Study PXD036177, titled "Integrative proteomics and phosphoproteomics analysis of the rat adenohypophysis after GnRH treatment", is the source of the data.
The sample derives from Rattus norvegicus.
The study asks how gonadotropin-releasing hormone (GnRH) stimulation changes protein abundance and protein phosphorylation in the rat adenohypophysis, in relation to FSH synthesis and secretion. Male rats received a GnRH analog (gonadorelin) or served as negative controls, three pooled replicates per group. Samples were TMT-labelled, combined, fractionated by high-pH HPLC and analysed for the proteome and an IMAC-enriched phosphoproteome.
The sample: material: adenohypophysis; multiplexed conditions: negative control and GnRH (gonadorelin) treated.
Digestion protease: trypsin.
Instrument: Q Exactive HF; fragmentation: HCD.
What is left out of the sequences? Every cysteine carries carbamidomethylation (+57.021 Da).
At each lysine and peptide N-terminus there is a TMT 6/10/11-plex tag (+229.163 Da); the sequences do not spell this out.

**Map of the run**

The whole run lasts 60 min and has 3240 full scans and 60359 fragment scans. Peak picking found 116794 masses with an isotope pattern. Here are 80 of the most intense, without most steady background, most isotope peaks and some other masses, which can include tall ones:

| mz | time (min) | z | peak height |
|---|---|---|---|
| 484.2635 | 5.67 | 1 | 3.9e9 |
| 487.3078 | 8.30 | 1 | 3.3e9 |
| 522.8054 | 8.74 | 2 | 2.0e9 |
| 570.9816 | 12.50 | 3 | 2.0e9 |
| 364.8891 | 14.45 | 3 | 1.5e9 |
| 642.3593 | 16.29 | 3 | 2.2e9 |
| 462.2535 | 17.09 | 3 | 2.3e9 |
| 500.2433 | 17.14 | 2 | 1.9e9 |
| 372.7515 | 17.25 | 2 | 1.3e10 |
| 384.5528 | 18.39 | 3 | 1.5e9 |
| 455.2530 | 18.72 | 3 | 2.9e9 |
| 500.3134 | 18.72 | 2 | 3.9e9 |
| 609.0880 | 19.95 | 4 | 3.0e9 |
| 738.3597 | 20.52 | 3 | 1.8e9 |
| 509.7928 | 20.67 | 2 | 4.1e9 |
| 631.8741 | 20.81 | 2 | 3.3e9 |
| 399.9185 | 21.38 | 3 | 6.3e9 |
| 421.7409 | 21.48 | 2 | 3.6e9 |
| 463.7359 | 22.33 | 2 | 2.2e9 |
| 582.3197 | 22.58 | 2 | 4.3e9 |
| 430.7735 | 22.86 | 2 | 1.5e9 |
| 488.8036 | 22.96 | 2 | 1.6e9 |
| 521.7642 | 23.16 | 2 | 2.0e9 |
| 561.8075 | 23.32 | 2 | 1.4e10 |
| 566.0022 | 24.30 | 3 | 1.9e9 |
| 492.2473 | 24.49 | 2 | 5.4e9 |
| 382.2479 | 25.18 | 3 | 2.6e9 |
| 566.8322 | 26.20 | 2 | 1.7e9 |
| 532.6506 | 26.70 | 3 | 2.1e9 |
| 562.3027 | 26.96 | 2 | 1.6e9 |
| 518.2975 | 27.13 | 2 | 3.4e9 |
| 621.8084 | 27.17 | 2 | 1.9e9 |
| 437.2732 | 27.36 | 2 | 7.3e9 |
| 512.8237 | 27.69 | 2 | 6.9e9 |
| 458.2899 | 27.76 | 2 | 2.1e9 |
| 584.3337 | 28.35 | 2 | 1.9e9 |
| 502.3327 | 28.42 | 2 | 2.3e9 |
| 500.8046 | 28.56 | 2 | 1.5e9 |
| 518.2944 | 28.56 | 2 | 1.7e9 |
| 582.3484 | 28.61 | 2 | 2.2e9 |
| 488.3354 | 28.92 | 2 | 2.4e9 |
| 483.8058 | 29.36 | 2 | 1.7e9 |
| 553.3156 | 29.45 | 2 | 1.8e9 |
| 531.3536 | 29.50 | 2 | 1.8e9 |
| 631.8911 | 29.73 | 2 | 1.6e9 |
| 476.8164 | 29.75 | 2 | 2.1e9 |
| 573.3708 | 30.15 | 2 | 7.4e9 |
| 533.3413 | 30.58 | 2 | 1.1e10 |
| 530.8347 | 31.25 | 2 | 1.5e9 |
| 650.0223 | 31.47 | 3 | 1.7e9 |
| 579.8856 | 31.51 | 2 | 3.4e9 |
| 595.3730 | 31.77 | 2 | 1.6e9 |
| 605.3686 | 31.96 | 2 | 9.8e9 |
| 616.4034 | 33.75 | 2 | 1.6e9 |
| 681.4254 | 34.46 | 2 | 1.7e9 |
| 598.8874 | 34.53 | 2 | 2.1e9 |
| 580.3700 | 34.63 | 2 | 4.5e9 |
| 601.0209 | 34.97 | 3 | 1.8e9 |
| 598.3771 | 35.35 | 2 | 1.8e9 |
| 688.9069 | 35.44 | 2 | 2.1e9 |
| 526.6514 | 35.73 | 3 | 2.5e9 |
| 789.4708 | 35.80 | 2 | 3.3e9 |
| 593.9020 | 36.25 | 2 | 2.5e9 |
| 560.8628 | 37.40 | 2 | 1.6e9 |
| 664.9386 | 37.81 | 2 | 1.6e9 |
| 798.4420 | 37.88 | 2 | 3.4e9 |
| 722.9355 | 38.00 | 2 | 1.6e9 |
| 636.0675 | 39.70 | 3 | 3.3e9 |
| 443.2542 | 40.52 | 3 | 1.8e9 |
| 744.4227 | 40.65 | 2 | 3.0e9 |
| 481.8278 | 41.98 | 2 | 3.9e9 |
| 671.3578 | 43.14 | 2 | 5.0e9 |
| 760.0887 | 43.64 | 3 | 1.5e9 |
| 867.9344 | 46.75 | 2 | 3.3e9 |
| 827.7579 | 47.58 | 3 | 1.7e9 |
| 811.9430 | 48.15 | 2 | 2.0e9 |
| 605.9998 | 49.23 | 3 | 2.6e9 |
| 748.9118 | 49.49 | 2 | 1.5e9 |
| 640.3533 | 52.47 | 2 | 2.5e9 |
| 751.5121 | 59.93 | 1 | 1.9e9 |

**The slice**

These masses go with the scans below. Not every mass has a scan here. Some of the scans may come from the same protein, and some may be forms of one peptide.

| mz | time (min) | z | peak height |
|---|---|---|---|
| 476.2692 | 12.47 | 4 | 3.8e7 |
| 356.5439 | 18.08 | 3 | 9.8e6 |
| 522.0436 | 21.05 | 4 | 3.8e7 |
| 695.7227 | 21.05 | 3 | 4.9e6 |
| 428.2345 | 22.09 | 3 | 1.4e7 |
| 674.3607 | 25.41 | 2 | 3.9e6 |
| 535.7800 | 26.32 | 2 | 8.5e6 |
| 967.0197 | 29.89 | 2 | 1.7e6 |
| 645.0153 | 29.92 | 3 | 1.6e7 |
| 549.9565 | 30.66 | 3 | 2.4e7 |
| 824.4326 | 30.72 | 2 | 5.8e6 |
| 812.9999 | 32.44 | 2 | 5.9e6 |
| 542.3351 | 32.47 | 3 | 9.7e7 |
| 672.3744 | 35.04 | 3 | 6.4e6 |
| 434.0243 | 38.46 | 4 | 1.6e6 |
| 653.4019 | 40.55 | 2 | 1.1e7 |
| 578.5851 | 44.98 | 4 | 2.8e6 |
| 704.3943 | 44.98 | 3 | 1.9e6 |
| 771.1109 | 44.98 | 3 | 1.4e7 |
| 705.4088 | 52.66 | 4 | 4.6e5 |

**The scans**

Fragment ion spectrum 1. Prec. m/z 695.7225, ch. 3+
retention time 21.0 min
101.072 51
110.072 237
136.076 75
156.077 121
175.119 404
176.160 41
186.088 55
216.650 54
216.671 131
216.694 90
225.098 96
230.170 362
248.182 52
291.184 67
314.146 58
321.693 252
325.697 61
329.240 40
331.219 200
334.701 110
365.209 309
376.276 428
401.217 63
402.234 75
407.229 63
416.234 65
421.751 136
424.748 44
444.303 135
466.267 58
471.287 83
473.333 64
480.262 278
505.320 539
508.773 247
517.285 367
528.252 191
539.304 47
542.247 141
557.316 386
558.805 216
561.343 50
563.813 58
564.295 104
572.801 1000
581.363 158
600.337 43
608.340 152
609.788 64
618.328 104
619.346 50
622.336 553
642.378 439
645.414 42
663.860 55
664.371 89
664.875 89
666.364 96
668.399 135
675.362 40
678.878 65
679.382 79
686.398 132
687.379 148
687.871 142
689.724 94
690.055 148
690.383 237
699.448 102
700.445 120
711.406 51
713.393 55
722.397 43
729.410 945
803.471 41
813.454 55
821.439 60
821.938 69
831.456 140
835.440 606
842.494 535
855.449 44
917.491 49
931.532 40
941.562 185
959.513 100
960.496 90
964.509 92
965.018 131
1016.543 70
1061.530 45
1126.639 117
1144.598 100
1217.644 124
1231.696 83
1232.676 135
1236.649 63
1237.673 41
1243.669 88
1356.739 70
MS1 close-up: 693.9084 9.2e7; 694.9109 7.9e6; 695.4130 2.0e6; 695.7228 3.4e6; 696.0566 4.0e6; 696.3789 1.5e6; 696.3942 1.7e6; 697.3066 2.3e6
Ion assignments: 101.072 imm. Q, 110.072 imm. H, 136.076 imm. Y, 186.088 int QG, 225.098 int HS, 230.170 cleaved tag, 291.184 b3++, 314.146 int QGQ, 321.693 y3++, 325.697 b4-H2O++, 331.219 b1, 334.701 b4++, 365.209 y4++, 376.276 y1, 407.229 b5-H2O++, 416.234 b5++, 421.751 y5++, 444.303 b2, 471.287 y6++, 480.262 b6++, 505.320 y2, 508.773 b7++, 572.801 b8++, 581.363 b3, 619.346 y9-NH3++, 622.336 b9++, 642.378 y3, 668.399 b4, 678.878 b10++, 679.382 b10++ 13C, 689.724 parent-H2O+++, 690.055 parent-H2O+++ 13C, 711.406 y4-H2O, 713.393 b11-H2O++, 722.397 b11++, 729.410 y4, 813.454 b5-H2O, 821.439 y12++, 821.938 y12++ 13C, 831.456 b5, 842.494 y5, 855.449 b13++, 941.562 y6, 959.513 b6, 1016.543 b7, 1126.639 y8, 1144.598 b8, 1237.673 y9-NH3, 1243.669 b9, 1356.739 b10
Suggested sequence: TIHSYQGQVISHEK
Estimated confidence: confident

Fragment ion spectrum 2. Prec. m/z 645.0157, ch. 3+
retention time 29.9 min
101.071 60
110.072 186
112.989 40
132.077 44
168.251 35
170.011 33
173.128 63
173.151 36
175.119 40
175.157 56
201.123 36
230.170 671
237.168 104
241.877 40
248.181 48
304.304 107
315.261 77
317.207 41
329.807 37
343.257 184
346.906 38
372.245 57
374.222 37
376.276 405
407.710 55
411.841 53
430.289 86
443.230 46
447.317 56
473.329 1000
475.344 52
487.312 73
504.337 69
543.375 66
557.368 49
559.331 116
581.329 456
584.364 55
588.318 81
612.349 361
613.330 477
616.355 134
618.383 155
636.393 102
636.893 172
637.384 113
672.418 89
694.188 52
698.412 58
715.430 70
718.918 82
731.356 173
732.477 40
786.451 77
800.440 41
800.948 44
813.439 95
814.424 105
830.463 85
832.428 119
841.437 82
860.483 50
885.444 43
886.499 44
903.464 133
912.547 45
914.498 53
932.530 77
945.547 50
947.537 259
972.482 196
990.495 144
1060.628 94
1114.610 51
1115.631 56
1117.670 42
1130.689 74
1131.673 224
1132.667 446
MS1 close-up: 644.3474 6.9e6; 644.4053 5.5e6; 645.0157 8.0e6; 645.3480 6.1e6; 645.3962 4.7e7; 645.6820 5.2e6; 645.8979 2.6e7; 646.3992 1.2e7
Ion assignments: 101.071 imm. Q, 230.170 cleaved tag, 237.168 y2++, 317.207 b1, 374.222 b2, 376.276 y1, 473.329 y2, 487.312 b3, 584.364 y3-NH3, 616.355 b4, 698.412 y4-NH3, 715.430 y4, 813.439 y5-NH3, 814.424 b6-H2O, 830.463 y5, 832.428 b6, 885.444 b7-H2O, 903.464 b7, 972.482 b8-H2O, 990.495 b8
Suggested sequence: SGLEDTASLDNQPK
Estimated confidence: confident

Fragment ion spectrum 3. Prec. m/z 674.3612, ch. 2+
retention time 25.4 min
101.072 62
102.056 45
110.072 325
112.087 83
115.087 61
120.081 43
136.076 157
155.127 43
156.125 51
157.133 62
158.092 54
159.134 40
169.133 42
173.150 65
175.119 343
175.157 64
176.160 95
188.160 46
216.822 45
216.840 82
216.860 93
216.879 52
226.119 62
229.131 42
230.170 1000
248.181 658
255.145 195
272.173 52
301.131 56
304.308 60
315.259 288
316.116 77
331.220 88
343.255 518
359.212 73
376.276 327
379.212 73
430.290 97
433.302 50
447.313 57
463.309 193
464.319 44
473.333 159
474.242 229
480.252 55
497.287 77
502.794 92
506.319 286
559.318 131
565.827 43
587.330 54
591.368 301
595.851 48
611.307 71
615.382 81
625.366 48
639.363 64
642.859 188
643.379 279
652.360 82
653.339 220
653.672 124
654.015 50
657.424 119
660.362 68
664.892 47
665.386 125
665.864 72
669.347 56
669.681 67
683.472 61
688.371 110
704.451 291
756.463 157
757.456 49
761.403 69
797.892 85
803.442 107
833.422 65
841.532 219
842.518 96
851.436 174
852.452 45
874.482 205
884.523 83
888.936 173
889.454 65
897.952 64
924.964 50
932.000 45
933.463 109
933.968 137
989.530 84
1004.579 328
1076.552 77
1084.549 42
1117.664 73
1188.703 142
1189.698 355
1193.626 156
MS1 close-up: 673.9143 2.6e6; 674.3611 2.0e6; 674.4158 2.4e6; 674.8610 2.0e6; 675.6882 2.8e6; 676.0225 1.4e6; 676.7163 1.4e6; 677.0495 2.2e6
Ion assignments: 101.072 imm. Q, 102.056 imm. E, 112.087 imm. R-NH3, 136.076 imm. Y, 158.092 y1-NH3, 175.119 y1, 230.170 cleaved tag, 255.145 y2-NH3, 272.173 y2, 331.220 a1, 359.212 b1, 474.242 b2, 480.252 y4-NH3, 497.287 y4, 587.330 b3, 688.371 b4, 761.403 y6, 833.422 b5-H2O, 851.436 b5, 874.482 y7, 1076.552 b7
Suggested sequence: EDITYPQPR
Estimated confidence: confident
Likely interfering peptide: IYHLQSK/2 at m/z 673.91, with 376.276 y1, 463.309 y2, 506.319 b2, 591.368 y3, 643.379 b3, 704.451 y4, 756.463 b4, 884.523 b5, 1004.579 y6

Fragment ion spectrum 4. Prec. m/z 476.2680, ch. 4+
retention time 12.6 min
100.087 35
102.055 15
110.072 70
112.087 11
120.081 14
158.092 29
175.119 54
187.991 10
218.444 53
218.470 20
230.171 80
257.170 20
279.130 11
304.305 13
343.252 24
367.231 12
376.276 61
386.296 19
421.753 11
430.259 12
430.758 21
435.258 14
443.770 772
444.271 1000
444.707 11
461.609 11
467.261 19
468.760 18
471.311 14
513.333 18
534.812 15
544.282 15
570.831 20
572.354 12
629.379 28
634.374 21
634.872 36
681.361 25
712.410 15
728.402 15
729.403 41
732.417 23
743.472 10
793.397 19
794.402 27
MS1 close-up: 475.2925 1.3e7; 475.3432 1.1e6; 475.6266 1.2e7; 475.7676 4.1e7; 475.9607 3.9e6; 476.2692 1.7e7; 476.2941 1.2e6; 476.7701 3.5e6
Ion assignments: nothing assigned
Suggested sequence: not identified

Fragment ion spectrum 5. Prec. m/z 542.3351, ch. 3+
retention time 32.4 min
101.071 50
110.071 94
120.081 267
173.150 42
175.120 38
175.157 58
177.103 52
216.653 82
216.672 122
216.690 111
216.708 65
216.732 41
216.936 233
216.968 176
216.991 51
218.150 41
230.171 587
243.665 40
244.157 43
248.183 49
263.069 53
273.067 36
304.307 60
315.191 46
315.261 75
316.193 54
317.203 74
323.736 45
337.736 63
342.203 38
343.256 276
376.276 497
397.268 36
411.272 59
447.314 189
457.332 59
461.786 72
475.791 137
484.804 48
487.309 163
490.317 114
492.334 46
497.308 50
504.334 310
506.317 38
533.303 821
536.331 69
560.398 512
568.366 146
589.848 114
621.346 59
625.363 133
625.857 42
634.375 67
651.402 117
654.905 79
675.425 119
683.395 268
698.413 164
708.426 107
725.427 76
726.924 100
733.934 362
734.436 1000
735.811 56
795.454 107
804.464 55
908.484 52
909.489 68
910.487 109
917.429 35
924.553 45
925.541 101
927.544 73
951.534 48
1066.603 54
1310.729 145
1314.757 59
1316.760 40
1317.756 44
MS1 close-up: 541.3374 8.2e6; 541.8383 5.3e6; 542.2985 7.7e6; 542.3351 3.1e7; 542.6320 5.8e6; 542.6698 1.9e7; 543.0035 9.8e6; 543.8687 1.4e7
Ion assignments: 120.081 imm. F, 230.171 cleaved tag, 317.203 b1, 337.736 b2++, 376.276 y1, 411.272 b3++, 447.314 y2, 475.791 b4++, 533.303 b5++, 536.331 parent-H2O+++, 560.398 y3, 589.848 b6++, 625.363 b7++, 634.375 int KFE, 654.905 y7++, 675.425 y4, 804.464 y5, 951.534 y6
Suggested sequence: SKFEDLAK
Estimated confidence: confident

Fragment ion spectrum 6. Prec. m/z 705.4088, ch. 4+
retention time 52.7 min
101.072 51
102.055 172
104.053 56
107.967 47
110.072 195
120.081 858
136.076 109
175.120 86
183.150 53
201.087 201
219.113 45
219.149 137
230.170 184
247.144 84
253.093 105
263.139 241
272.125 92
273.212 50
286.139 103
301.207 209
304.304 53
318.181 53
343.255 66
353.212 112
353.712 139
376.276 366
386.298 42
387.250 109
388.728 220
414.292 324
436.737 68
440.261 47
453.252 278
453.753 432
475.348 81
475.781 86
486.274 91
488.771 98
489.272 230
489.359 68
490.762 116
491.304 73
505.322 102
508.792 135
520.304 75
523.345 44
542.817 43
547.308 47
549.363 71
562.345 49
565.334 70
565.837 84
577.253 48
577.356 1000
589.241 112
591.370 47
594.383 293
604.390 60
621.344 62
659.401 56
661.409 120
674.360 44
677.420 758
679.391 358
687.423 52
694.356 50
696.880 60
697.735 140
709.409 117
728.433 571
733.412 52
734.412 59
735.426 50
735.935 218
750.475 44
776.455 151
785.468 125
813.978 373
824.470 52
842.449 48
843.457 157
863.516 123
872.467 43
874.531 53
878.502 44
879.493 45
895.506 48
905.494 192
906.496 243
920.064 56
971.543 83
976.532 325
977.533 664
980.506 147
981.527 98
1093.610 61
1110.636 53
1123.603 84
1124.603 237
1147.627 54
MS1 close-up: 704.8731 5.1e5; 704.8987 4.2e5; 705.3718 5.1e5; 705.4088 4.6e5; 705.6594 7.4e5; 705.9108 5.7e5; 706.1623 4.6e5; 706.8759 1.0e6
Ion assignments: 101.072 imm. Q, 102.055 imm. E, 110.072 imm. H, 175.120 y1, 230.170 cleaved tag, 273.212 a1, 301.207 b1, 387.250 b3++, 490.762 y8++, 508.792 b5++, 547.308 y9++, 565.334 b6++, 565.837 b6++ 13C, 659.401 b14+++, 679.391 b8++, 697.735 b15+++, 728.433 y6, 735.935 b9++, 776.455 b10-H2O++, 785.468 b10++, 813.978 b11++, 843.457 y7, 863.516 b12++, 920.064 b13++, 980.506 y8, 1093.610 y9
Suggested sequence: AKDQDILDLVGVLHDPETLLR
Estimated confidence: confident

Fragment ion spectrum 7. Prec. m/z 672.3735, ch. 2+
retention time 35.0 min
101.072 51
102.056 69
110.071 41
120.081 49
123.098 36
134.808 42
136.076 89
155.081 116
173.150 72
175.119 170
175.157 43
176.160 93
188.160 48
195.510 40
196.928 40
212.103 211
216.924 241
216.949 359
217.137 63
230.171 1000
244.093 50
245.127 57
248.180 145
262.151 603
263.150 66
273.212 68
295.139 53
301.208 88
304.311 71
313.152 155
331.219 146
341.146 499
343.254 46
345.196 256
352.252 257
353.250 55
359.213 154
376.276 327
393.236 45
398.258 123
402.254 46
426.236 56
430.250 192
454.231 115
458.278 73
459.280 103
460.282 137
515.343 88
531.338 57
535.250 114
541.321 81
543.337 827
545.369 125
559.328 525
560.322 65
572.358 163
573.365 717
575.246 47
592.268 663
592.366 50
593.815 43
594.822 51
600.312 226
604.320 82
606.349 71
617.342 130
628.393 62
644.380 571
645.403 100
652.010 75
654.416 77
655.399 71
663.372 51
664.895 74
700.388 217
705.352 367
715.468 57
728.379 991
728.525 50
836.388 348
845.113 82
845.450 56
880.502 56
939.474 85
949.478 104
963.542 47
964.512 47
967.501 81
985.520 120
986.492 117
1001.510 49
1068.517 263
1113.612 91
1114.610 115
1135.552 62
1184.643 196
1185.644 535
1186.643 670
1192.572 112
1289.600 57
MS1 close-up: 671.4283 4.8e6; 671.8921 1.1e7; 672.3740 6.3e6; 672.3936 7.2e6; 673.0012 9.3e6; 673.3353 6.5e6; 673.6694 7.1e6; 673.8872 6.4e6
Ion assignments: nothing assigned
Suggested sequence: not identified
Seems to contain ions of: DPTGQPGGELMLGGTDSR/3 at m/z 673.00, with 175.119 y1, 262.151 y2, 535.250 y5, 592.268 y6, 705.352 y7, 728.379 b5, 836.388 y8, 939.474 b8, 949.478 y9, 1068.517 b9

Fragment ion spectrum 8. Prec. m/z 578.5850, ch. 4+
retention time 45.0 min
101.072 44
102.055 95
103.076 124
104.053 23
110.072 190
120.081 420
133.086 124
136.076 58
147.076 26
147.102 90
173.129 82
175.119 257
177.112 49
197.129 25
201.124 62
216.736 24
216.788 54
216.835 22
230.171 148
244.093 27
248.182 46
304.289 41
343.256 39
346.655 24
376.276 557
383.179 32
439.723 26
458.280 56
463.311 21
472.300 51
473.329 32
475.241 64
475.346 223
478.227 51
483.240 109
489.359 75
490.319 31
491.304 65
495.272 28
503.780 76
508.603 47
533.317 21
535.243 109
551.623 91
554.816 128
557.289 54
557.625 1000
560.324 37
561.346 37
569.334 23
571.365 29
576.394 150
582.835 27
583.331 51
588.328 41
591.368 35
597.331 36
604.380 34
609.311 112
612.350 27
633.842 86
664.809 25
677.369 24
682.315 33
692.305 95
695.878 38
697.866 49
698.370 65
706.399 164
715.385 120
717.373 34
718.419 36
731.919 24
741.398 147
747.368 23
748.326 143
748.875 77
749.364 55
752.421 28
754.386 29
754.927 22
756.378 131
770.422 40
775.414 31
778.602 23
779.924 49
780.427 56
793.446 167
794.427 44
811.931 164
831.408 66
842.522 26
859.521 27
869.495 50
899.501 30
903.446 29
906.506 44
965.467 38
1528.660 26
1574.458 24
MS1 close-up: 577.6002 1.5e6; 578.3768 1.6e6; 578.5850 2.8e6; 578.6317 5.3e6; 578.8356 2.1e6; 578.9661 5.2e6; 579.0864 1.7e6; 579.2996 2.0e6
Ion assignments: 101.072 imm. Q, 102.055 imm. E, 104.053 imm. M, 110.072 imm. H, 230.171 cleaved tag, 376.276 y1, 458.280 b2, 475.346 y2, 495.272 b7-NH3++, 503.780 b7++, 560.324 b8++, 576.394 y3, 588.328 y8-NH3++, 633.842 b9++, 697.866 b10++, 698.370 b10++ 13C, 752.421 b5-H2O, 770.422 b5, 811.931 b12++, 869.495 b6
Suggested sequence: EVPNTVHLM[+15.9949]QLDITVK
Estimated confidence: confident

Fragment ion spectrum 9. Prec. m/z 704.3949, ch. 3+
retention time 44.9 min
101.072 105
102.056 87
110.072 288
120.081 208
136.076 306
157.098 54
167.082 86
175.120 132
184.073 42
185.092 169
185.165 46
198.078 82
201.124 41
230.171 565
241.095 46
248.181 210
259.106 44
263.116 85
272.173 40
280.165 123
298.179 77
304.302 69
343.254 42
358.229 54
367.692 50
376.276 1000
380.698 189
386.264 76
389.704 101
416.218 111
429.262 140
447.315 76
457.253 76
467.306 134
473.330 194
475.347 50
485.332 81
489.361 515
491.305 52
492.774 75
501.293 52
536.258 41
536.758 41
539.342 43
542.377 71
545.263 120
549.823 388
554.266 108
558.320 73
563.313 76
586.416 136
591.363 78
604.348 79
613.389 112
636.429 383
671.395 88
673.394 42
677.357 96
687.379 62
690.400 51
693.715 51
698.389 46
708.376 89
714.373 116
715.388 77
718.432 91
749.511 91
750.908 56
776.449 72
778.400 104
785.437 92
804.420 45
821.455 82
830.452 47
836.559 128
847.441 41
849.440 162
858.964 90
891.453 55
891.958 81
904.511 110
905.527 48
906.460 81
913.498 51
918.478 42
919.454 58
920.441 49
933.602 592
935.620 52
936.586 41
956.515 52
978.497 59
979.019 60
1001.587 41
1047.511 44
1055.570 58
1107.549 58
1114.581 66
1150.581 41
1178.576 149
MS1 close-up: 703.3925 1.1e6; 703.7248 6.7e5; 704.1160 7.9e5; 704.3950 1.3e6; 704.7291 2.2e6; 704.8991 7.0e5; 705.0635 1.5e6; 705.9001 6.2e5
Ion assignments: 120.081 imm. F, 230.171 cleaved tag, 241.095 int GNS-H2O, 259.106 int GNS, 280.165 int PSL-H2O, 298.179 int PSL, 376.276 y1, 467.306 y6++, 489.361 y2, 563.313 b3, 636.429 y3, 677.357 b4, 698.389 parent-H2O+++, 749.511 y4, 778.400 b5, 785.437 b6-CH4SO, 836.559 y5, 849.440 b6, 906.460 b7, 933.602 y6, 1107.549 b9, 1114.581 b10-CH4SO, 1150.581 a10, 1178.576 b10
Suggested sequence: SVM[+15.9949]NTAGNSAPSLFLK
Estimated confidence: confident

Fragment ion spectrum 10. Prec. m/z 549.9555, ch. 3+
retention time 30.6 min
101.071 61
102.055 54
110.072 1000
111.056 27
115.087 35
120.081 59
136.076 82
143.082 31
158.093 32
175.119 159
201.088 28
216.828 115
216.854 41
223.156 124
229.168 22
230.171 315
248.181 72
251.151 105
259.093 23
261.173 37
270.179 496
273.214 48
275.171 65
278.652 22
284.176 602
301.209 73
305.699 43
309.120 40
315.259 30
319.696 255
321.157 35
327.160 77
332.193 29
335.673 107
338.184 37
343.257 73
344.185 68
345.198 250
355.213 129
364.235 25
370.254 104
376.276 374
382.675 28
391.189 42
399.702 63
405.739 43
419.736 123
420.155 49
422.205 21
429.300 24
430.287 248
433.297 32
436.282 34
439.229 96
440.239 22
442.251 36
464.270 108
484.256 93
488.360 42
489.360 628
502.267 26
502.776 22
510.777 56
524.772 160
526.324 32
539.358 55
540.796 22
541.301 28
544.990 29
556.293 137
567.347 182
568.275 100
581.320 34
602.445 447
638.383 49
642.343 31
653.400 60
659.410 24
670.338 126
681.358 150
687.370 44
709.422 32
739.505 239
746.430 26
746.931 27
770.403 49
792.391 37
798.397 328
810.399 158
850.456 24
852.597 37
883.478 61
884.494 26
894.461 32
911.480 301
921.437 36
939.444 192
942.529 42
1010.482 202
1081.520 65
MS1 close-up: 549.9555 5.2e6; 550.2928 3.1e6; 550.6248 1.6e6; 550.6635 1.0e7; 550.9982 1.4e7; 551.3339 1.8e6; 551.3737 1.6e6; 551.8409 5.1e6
Ion assignments: 102.055 imm. E, 110.072 imm. H, 115.087 int AA-CO, 136.076 imm. Y, 143.082 int AA, 158.093 y1-NH3, 175.119 y1, 201.088 int AE, 230.171 cleaved tag, 259.093 int EE, 275.171 b3-H2O++, 284.176 b3++, 315.259 a1, 319.696 b4++, 321.157 y2-NH3, 338.184 y2, 343.257 b1, 344.185 int LET, 355.213 b5++, 419.736 b6++, 422.205 y3-NH3, 430.287 b2, 439.229 y3, 484.256 b7++, 539.358 a3, 540.796 b8++, 541.301 b8++ 13C, 567.347 b3, 568.275 y4, 638.383 b4, 681.358 y5, 709.422 b5, 792.391 y6-H2O, 810.399 y6, 921.437 y7-H2O, 939.444 y7, 1010.482 y8, 1081.520 y9
Suggested sequence: ISHAAEELETYR
Estimated confidence: confident
Likely interfering peptide: DPNNQLHIIK/3 at m/z 550.66, with 376.276 y1, 442.251 b2, 489.360 y2, 556.293 b3, 602.445 y3, 670.338 b4, 739.505 y4, 798.397 b5, 911.480 b6

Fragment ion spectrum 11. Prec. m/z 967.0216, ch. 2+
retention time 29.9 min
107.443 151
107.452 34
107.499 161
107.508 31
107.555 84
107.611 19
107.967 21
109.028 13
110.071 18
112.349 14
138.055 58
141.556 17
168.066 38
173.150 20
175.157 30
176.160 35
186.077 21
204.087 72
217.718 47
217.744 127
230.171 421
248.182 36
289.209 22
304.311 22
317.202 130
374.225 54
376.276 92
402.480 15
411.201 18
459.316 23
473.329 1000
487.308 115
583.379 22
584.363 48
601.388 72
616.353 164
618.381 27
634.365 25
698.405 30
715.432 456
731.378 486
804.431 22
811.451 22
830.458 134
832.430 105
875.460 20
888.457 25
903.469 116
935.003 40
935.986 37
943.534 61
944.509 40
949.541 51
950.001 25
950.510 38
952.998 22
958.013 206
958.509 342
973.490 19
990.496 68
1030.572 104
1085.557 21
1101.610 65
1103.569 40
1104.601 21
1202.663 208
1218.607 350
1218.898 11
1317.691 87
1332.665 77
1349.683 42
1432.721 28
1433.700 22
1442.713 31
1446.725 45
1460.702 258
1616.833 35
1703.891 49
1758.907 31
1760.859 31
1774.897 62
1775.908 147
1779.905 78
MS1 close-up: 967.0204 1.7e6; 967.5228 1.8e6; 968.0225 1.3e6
The same neutral mass as scan 2, in a different charge state and at about the same time. Shared peaks include that scan's b4, b6, b7, b8, y1, y2, y4 and y5.
Ion assignments: 230.171 cleaved tag, 289.209 a1, 317.202 b1, 374.225 b2, 376.276 y1, 459.316 a3, 473.329 y2, 487.308 b3, 583.379 y3-H2O, 584.363 y3-NH3, 601.388 y3, 616.353 b4, 698.405 y4-NH3, 715.432 y4, 731.378 b5, 804.431 a6, 830.458 y5, 832.430 b6, 903.469 b7, 943.534 y6, 958.013 parent-H2O++, 958.509 parent-NH3++, 990.496 b8, 1030.572 y7, 1085.557 b9-H2O, 1101.610 y8, 1103.569 b9, 1202.663 y9, 1218.607 b10, 1317.691 y10, 1332.665 b11, 1432.721 a12, 1442.713 b12-H2O, 1446.725 y11, 1460.702 b12, 1616.833 y13
Suggested sequence: SGLEDTASLDNQPK
Estimated confidence: confident

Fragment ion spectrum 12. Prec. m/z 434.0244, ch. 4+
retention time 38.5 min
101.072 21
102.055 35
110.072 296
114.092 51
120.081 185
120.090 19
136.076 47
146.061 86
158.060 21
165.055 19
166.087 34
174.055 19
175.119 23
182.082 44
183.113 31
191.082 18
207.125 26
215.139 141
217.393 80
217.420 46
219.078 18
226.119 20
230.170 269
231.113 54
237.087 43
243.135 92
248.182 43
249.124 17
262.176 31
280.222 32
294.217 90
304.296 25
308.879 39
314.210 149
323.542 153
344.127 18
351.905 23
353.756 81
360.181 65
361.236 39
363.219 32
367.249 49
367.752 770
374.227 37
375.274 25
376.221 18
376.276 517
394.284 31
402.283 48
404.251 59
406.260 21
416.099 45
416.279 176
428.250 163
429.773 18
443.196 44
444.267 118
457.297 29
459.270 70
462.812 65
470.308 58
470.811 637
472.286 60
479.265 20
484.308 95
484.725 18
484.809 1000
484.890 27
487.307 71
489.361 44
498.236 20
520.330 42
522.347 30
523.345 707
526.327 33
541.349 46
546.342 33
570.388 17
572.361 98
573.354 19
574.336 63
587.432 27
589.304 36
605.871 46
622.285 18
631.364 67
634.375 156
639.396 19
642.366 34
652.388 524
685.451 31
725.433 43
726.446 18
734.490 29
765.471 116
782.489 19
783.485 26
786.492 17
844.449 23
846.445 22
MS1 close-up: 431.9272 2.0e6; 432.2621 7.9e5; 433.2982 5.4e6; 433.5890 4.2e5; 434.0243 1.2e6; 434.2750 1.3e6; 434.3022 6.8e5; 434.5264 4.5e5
Ion assignments: 102.055 imm. E, 110.072 imm. H, 120.081 imm. F, 215.139 int LE-CO, 230.170 cleaved tag, 243.135 int LE, 262.176 y2++, 294.217 b1++, 323.542 b4+++, 361.236 b5+++, 367.752 b2++, 376.276 y1, 404.251 b6+++, 416.279 b3++, 484.809 b4++, 523.345 y2, 541.349 b5++, 587.432 b1, 605.871 b6++, 634.375 y3-H2O, 652.388 y3, 734.490 b2, 765.471 y4
Suggested sequence: KFPHLEFK
Estimated confidence: confident

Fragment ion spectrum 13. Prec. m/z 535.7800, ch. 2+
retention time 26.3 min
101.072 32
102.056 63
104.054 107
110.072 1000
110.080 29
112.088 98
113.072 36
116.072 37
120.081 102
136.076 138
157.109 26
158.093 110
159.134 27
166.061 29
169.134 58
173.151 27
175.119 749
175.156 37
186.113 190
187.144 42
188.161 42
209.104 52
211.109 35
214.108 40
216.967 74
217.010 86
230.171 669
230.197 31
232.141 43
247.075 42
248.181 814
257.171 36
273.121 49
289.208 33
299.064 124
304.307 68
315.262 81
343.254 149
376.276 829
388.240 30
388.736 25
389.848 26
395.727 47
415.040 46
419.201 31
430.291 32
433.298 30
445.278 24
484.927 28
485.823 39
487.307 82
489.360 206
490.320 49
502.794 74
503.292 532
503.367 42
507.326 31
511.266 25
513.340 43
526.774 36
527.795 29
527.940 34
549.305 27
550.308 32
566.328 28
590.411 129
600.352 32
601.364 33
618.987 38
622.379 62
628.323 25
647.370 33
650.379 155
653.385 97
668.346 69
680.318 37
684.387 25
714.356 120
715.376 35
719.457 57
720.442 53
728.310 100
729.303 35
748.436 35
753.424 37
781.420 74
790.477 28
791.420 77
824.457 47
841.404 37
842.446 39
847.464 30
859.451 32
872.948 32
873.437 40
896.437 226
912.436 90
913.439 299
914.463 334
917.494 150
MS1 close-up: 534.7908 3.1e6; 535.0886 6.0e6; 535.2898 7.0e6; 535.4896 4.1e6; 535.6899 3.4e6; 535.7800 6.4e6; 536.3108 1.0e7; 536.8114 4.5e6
Ion assignments: 104.054 imm. M, 112.088 imm. R-NH3, 136.076 imm. Y, 157.109 y1-H2O, 158.093 y1-NH3, 175.119 y1, 230.171 cleaved tag, 273.121 y2-NH3, 315.262 a1, 343.254 b1, 430.291 b2, 487.307 b3, 526.774 parent-H2O++, 622.379 a4, 650.379 b4, 728.310 y6, 753.424 a5, 781.420 b5, 896.437 b6
Suggested sequence: ISGYMDR
Estimated confidence: probable

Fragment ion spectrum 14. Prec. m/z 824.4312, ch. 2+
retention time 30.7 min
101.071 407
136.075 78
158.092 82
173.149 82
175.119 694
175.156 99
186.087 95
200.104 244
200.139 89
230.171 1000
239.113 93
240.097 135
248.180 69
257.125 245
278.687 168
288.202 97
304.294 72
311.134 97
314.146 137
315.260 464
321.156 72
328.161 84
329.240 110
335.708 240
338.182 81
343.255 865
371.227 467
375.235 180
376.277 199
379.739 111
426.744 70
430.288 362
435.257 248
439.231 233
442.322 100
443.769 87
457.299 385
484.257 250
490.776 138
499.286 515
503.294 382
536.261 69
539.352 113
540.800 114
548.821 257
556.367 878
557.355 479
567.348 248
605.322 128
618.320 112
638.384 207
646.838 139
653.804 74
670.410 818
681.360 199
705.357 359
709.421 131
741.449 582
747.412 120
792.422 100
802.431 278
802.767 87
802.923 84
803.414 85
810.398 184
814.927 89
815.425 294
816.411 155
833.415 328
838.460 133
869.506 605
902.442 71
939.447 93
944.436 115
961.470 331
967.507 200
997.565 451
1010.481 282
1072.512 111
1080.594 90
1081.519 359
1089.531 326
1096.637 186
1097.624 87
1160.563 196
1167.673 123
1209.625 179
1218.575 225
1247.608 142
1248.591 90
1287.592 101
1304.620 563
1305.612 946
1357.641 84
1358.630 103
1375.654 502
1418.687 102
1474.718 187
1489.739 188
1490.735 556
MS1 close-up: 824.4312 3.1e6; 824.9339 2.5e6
The same neutral mass as scan 10, at another charge and at about the same time. Recurring here: scan 10's y1, y2, y3, y5, y6, y7, y8 and y9.
Ion assignments: 136.075 imm. Y, 158.092 y1-NH3, 175.119 y1, 230.171 cleaved tag, 315.260 a1, 321.156 y2-NH3, 338.182 y2, 343.255 b1, 430.288 b2, 439.231 y3, 484.257 b7++, 539.352 a3, 540.800 b8++, 567.348 b3, 605.322 b9++, 638.384 b4, 646.838 b10-H2O++, 681.360 y5, 709.421 b5, 810.398 y6, 815.425 parent-H2O++, 838.460 b6, 939.447 y7, 967.507 b7, 1010.481 y8, 1080.594 b8, 1081.519 y9, 1209.625 b9, 1218.575 y10, 1287.592 y11-H2O, 1305.612 y11
Suggested sequence: ISHAAEELETYR
Estimated confidence: confident

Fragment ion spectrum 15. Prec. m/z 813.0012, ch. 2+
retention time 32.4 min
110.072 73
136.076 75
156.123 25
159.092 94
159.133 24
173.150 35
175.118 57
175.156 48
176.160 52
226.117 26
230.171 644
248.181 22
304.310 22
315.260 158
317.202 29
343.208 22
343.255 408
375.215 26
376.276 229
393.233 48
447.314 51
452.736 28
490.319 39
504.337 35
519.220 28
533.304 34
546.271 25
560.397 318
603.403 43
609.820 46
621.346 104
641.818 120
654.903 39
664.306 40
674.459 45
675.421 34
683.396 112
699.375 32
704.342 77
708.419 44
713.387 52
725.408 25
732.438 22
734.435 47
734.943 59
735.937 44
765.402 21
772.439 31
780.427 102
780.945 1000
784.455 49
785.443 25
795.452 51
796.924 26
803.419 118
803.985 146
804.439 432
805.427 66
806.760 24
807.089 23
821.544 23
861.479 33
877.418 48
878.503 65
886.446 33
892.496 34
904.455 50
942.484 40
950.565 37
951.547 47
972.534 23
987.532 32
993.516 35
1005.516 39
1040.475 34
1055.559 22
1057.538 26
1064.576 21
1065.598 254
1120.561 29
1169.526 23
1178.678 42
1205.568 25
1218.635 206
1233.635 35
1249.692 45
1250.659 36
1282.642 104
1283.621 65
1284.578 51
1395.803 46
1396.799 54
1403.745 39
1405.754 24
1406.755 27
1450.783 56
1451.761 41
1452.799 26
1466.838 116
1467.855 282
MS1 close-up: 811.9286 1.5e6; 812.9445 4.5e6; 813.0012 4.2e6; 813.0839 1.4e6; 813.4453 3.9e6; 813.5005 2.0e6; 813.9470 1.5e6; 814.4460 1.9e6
The same neutral mass as scan 5, at another charge and at about the same time. Shared peaks include scan 5's b1, b5++, y1, y2, y3, y4, y6 and y7++.
Ion assignments: 230.171 cleaved tag, 317.202 b1, 376.276 y1, 447.314 y2, 533.304 b5++, 560.397 y3, 654.903 y7++, 674.459 b2, 675.421 y4, 803.985 parent-H2O++, 821.544 b3, 950.565 b4, 951.547 y6, 1065.598 b5, 1178.678 b6
Suggested sequence: SKFEDLAK
Estimated confidence: confident

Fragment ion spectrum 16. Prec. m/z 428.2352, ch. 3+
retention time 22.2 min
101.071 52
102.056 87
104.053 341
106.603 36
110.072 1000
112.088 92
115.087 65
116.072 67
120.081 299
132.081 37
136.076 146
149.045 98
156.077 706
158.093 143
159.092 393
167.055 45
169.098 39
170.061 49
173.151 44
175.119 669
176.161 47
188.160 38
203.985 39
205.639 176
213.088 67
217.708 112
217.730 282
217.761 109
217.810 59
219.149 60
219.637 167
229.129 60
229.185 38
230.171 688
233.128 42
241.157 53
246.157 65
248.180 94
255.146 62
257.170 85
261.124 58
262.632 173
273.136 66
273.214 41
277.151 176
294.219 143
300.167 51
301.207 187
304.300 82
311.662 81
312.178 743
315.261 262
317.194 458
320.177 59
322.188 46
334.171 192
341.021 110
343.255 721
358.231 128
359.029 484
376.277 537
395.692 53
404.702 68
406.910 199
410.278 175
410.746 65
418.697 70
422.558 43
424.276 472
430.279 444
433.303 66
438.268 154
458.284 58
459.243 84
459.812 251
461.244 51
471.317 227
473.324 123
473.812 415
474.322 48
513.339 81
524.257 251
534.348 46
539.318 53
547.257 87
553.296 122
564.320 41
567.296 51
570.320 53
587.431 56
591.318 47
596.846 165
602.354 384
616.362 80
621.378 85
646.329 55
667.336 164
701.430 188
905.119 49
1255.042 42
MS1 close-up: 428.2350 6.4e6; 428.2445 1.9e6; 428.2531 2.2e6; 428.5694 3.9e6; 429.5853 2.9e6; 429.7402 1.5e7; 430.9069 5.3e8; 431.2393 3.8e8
Ion assignments: 110.072 imm. H, 112.088 imm. R-NH3, 158.093 y1-NH3, 159.092 imm. W, 175.119 y1, 219.637 b2++, 229.129 y2-NH3, 230.171 cleaved tag, 246.157 y2, 273.214 a1, 277.151 b3++, 300.167 y3-NH3, 301.207 b1, 317.194 y3, 334.171 b4++, 410.278 a2, 418.697 b5-NH3++, 422.558 parent-NH3+++, 430.279 y4, 438.268 b2, 553.296 b3, 616.362 y5, 667.336 b4
Suggested sequence: AHDNWLAAR
Estimated confidence: confident

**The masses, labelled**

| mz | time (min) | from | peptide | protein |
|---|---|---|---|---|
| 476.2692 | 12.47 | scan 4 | unlabelled | - |
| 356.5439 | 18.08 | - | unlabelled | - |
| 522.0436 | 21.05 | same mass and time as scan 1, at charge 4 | TIHSYQGQVISHEK | Mia2 |
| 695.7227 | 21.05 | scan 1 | TIHSYQGQVISHEK | Mia2 |
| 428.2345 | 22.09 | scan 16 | AHDNWLAAR | Mia2 |
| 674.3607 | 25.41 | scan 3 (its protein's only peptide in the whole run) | EDITYPQPR | Alkbh3 (rests on one peptide) |
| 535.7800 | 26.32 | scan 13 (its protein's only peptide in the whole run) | ISGYMDR | Mitd1 (rests on one peptide) |
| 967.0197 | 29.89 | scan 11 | SGLEDTASLDNQPK | Mia2 |
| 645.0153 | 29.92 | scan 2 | SGLEDTASLDNQPK | Mia2 |
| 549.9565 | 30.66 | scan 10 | ISHAAEELETYR | Mia2 |
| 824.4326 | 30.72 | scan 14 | ISHAAEELETYR | Mia2 |
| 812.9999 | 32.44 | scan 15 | SKFEDLAK | Hmgb2 |
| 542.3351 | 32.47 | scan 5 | SKFEDLAK | Hmgb2 |
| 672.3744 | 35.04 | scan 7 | unlabelled | - |
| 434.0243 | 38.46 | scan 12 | KFPHLEFK | Hmbs |
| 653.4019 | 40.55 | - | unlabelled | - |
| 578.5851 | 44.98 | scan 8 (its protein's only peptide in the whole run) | EVPNTVHLM[+15.9949]QLDITVK | Ndufa6 (rests on one peptide) |
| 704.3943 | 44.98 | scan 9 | SVM[+15.9949]NTAGNSAPSLFLK | Cnot10 |
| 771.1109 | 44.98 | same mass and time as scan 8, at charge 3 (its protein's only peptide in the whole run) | EVPNTVHLM[+15.9949]QLDITVK | Ndufa6 (rests on one peptide) |
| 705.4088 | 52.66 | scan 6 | AKDQDILDLVGVLHDPETLLR | Hmbs |

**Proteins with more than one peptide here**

- Scans 1, 2, 10, 11, 14 and 16: 4 peptides of Melanoma inhibitory activity protein 2 (Mia2, A0A8I5ZSK4). These scans cover residues 901-914, 1025-1036, 1049-1062 and 1064-1072 of its 1405 residues.
- Scans 6 and 12: 2 peptides of Porphobilinogen deaminase (Hmbs, P19356). These scans cover residues 157-164 and 226-246 of its 361 residues.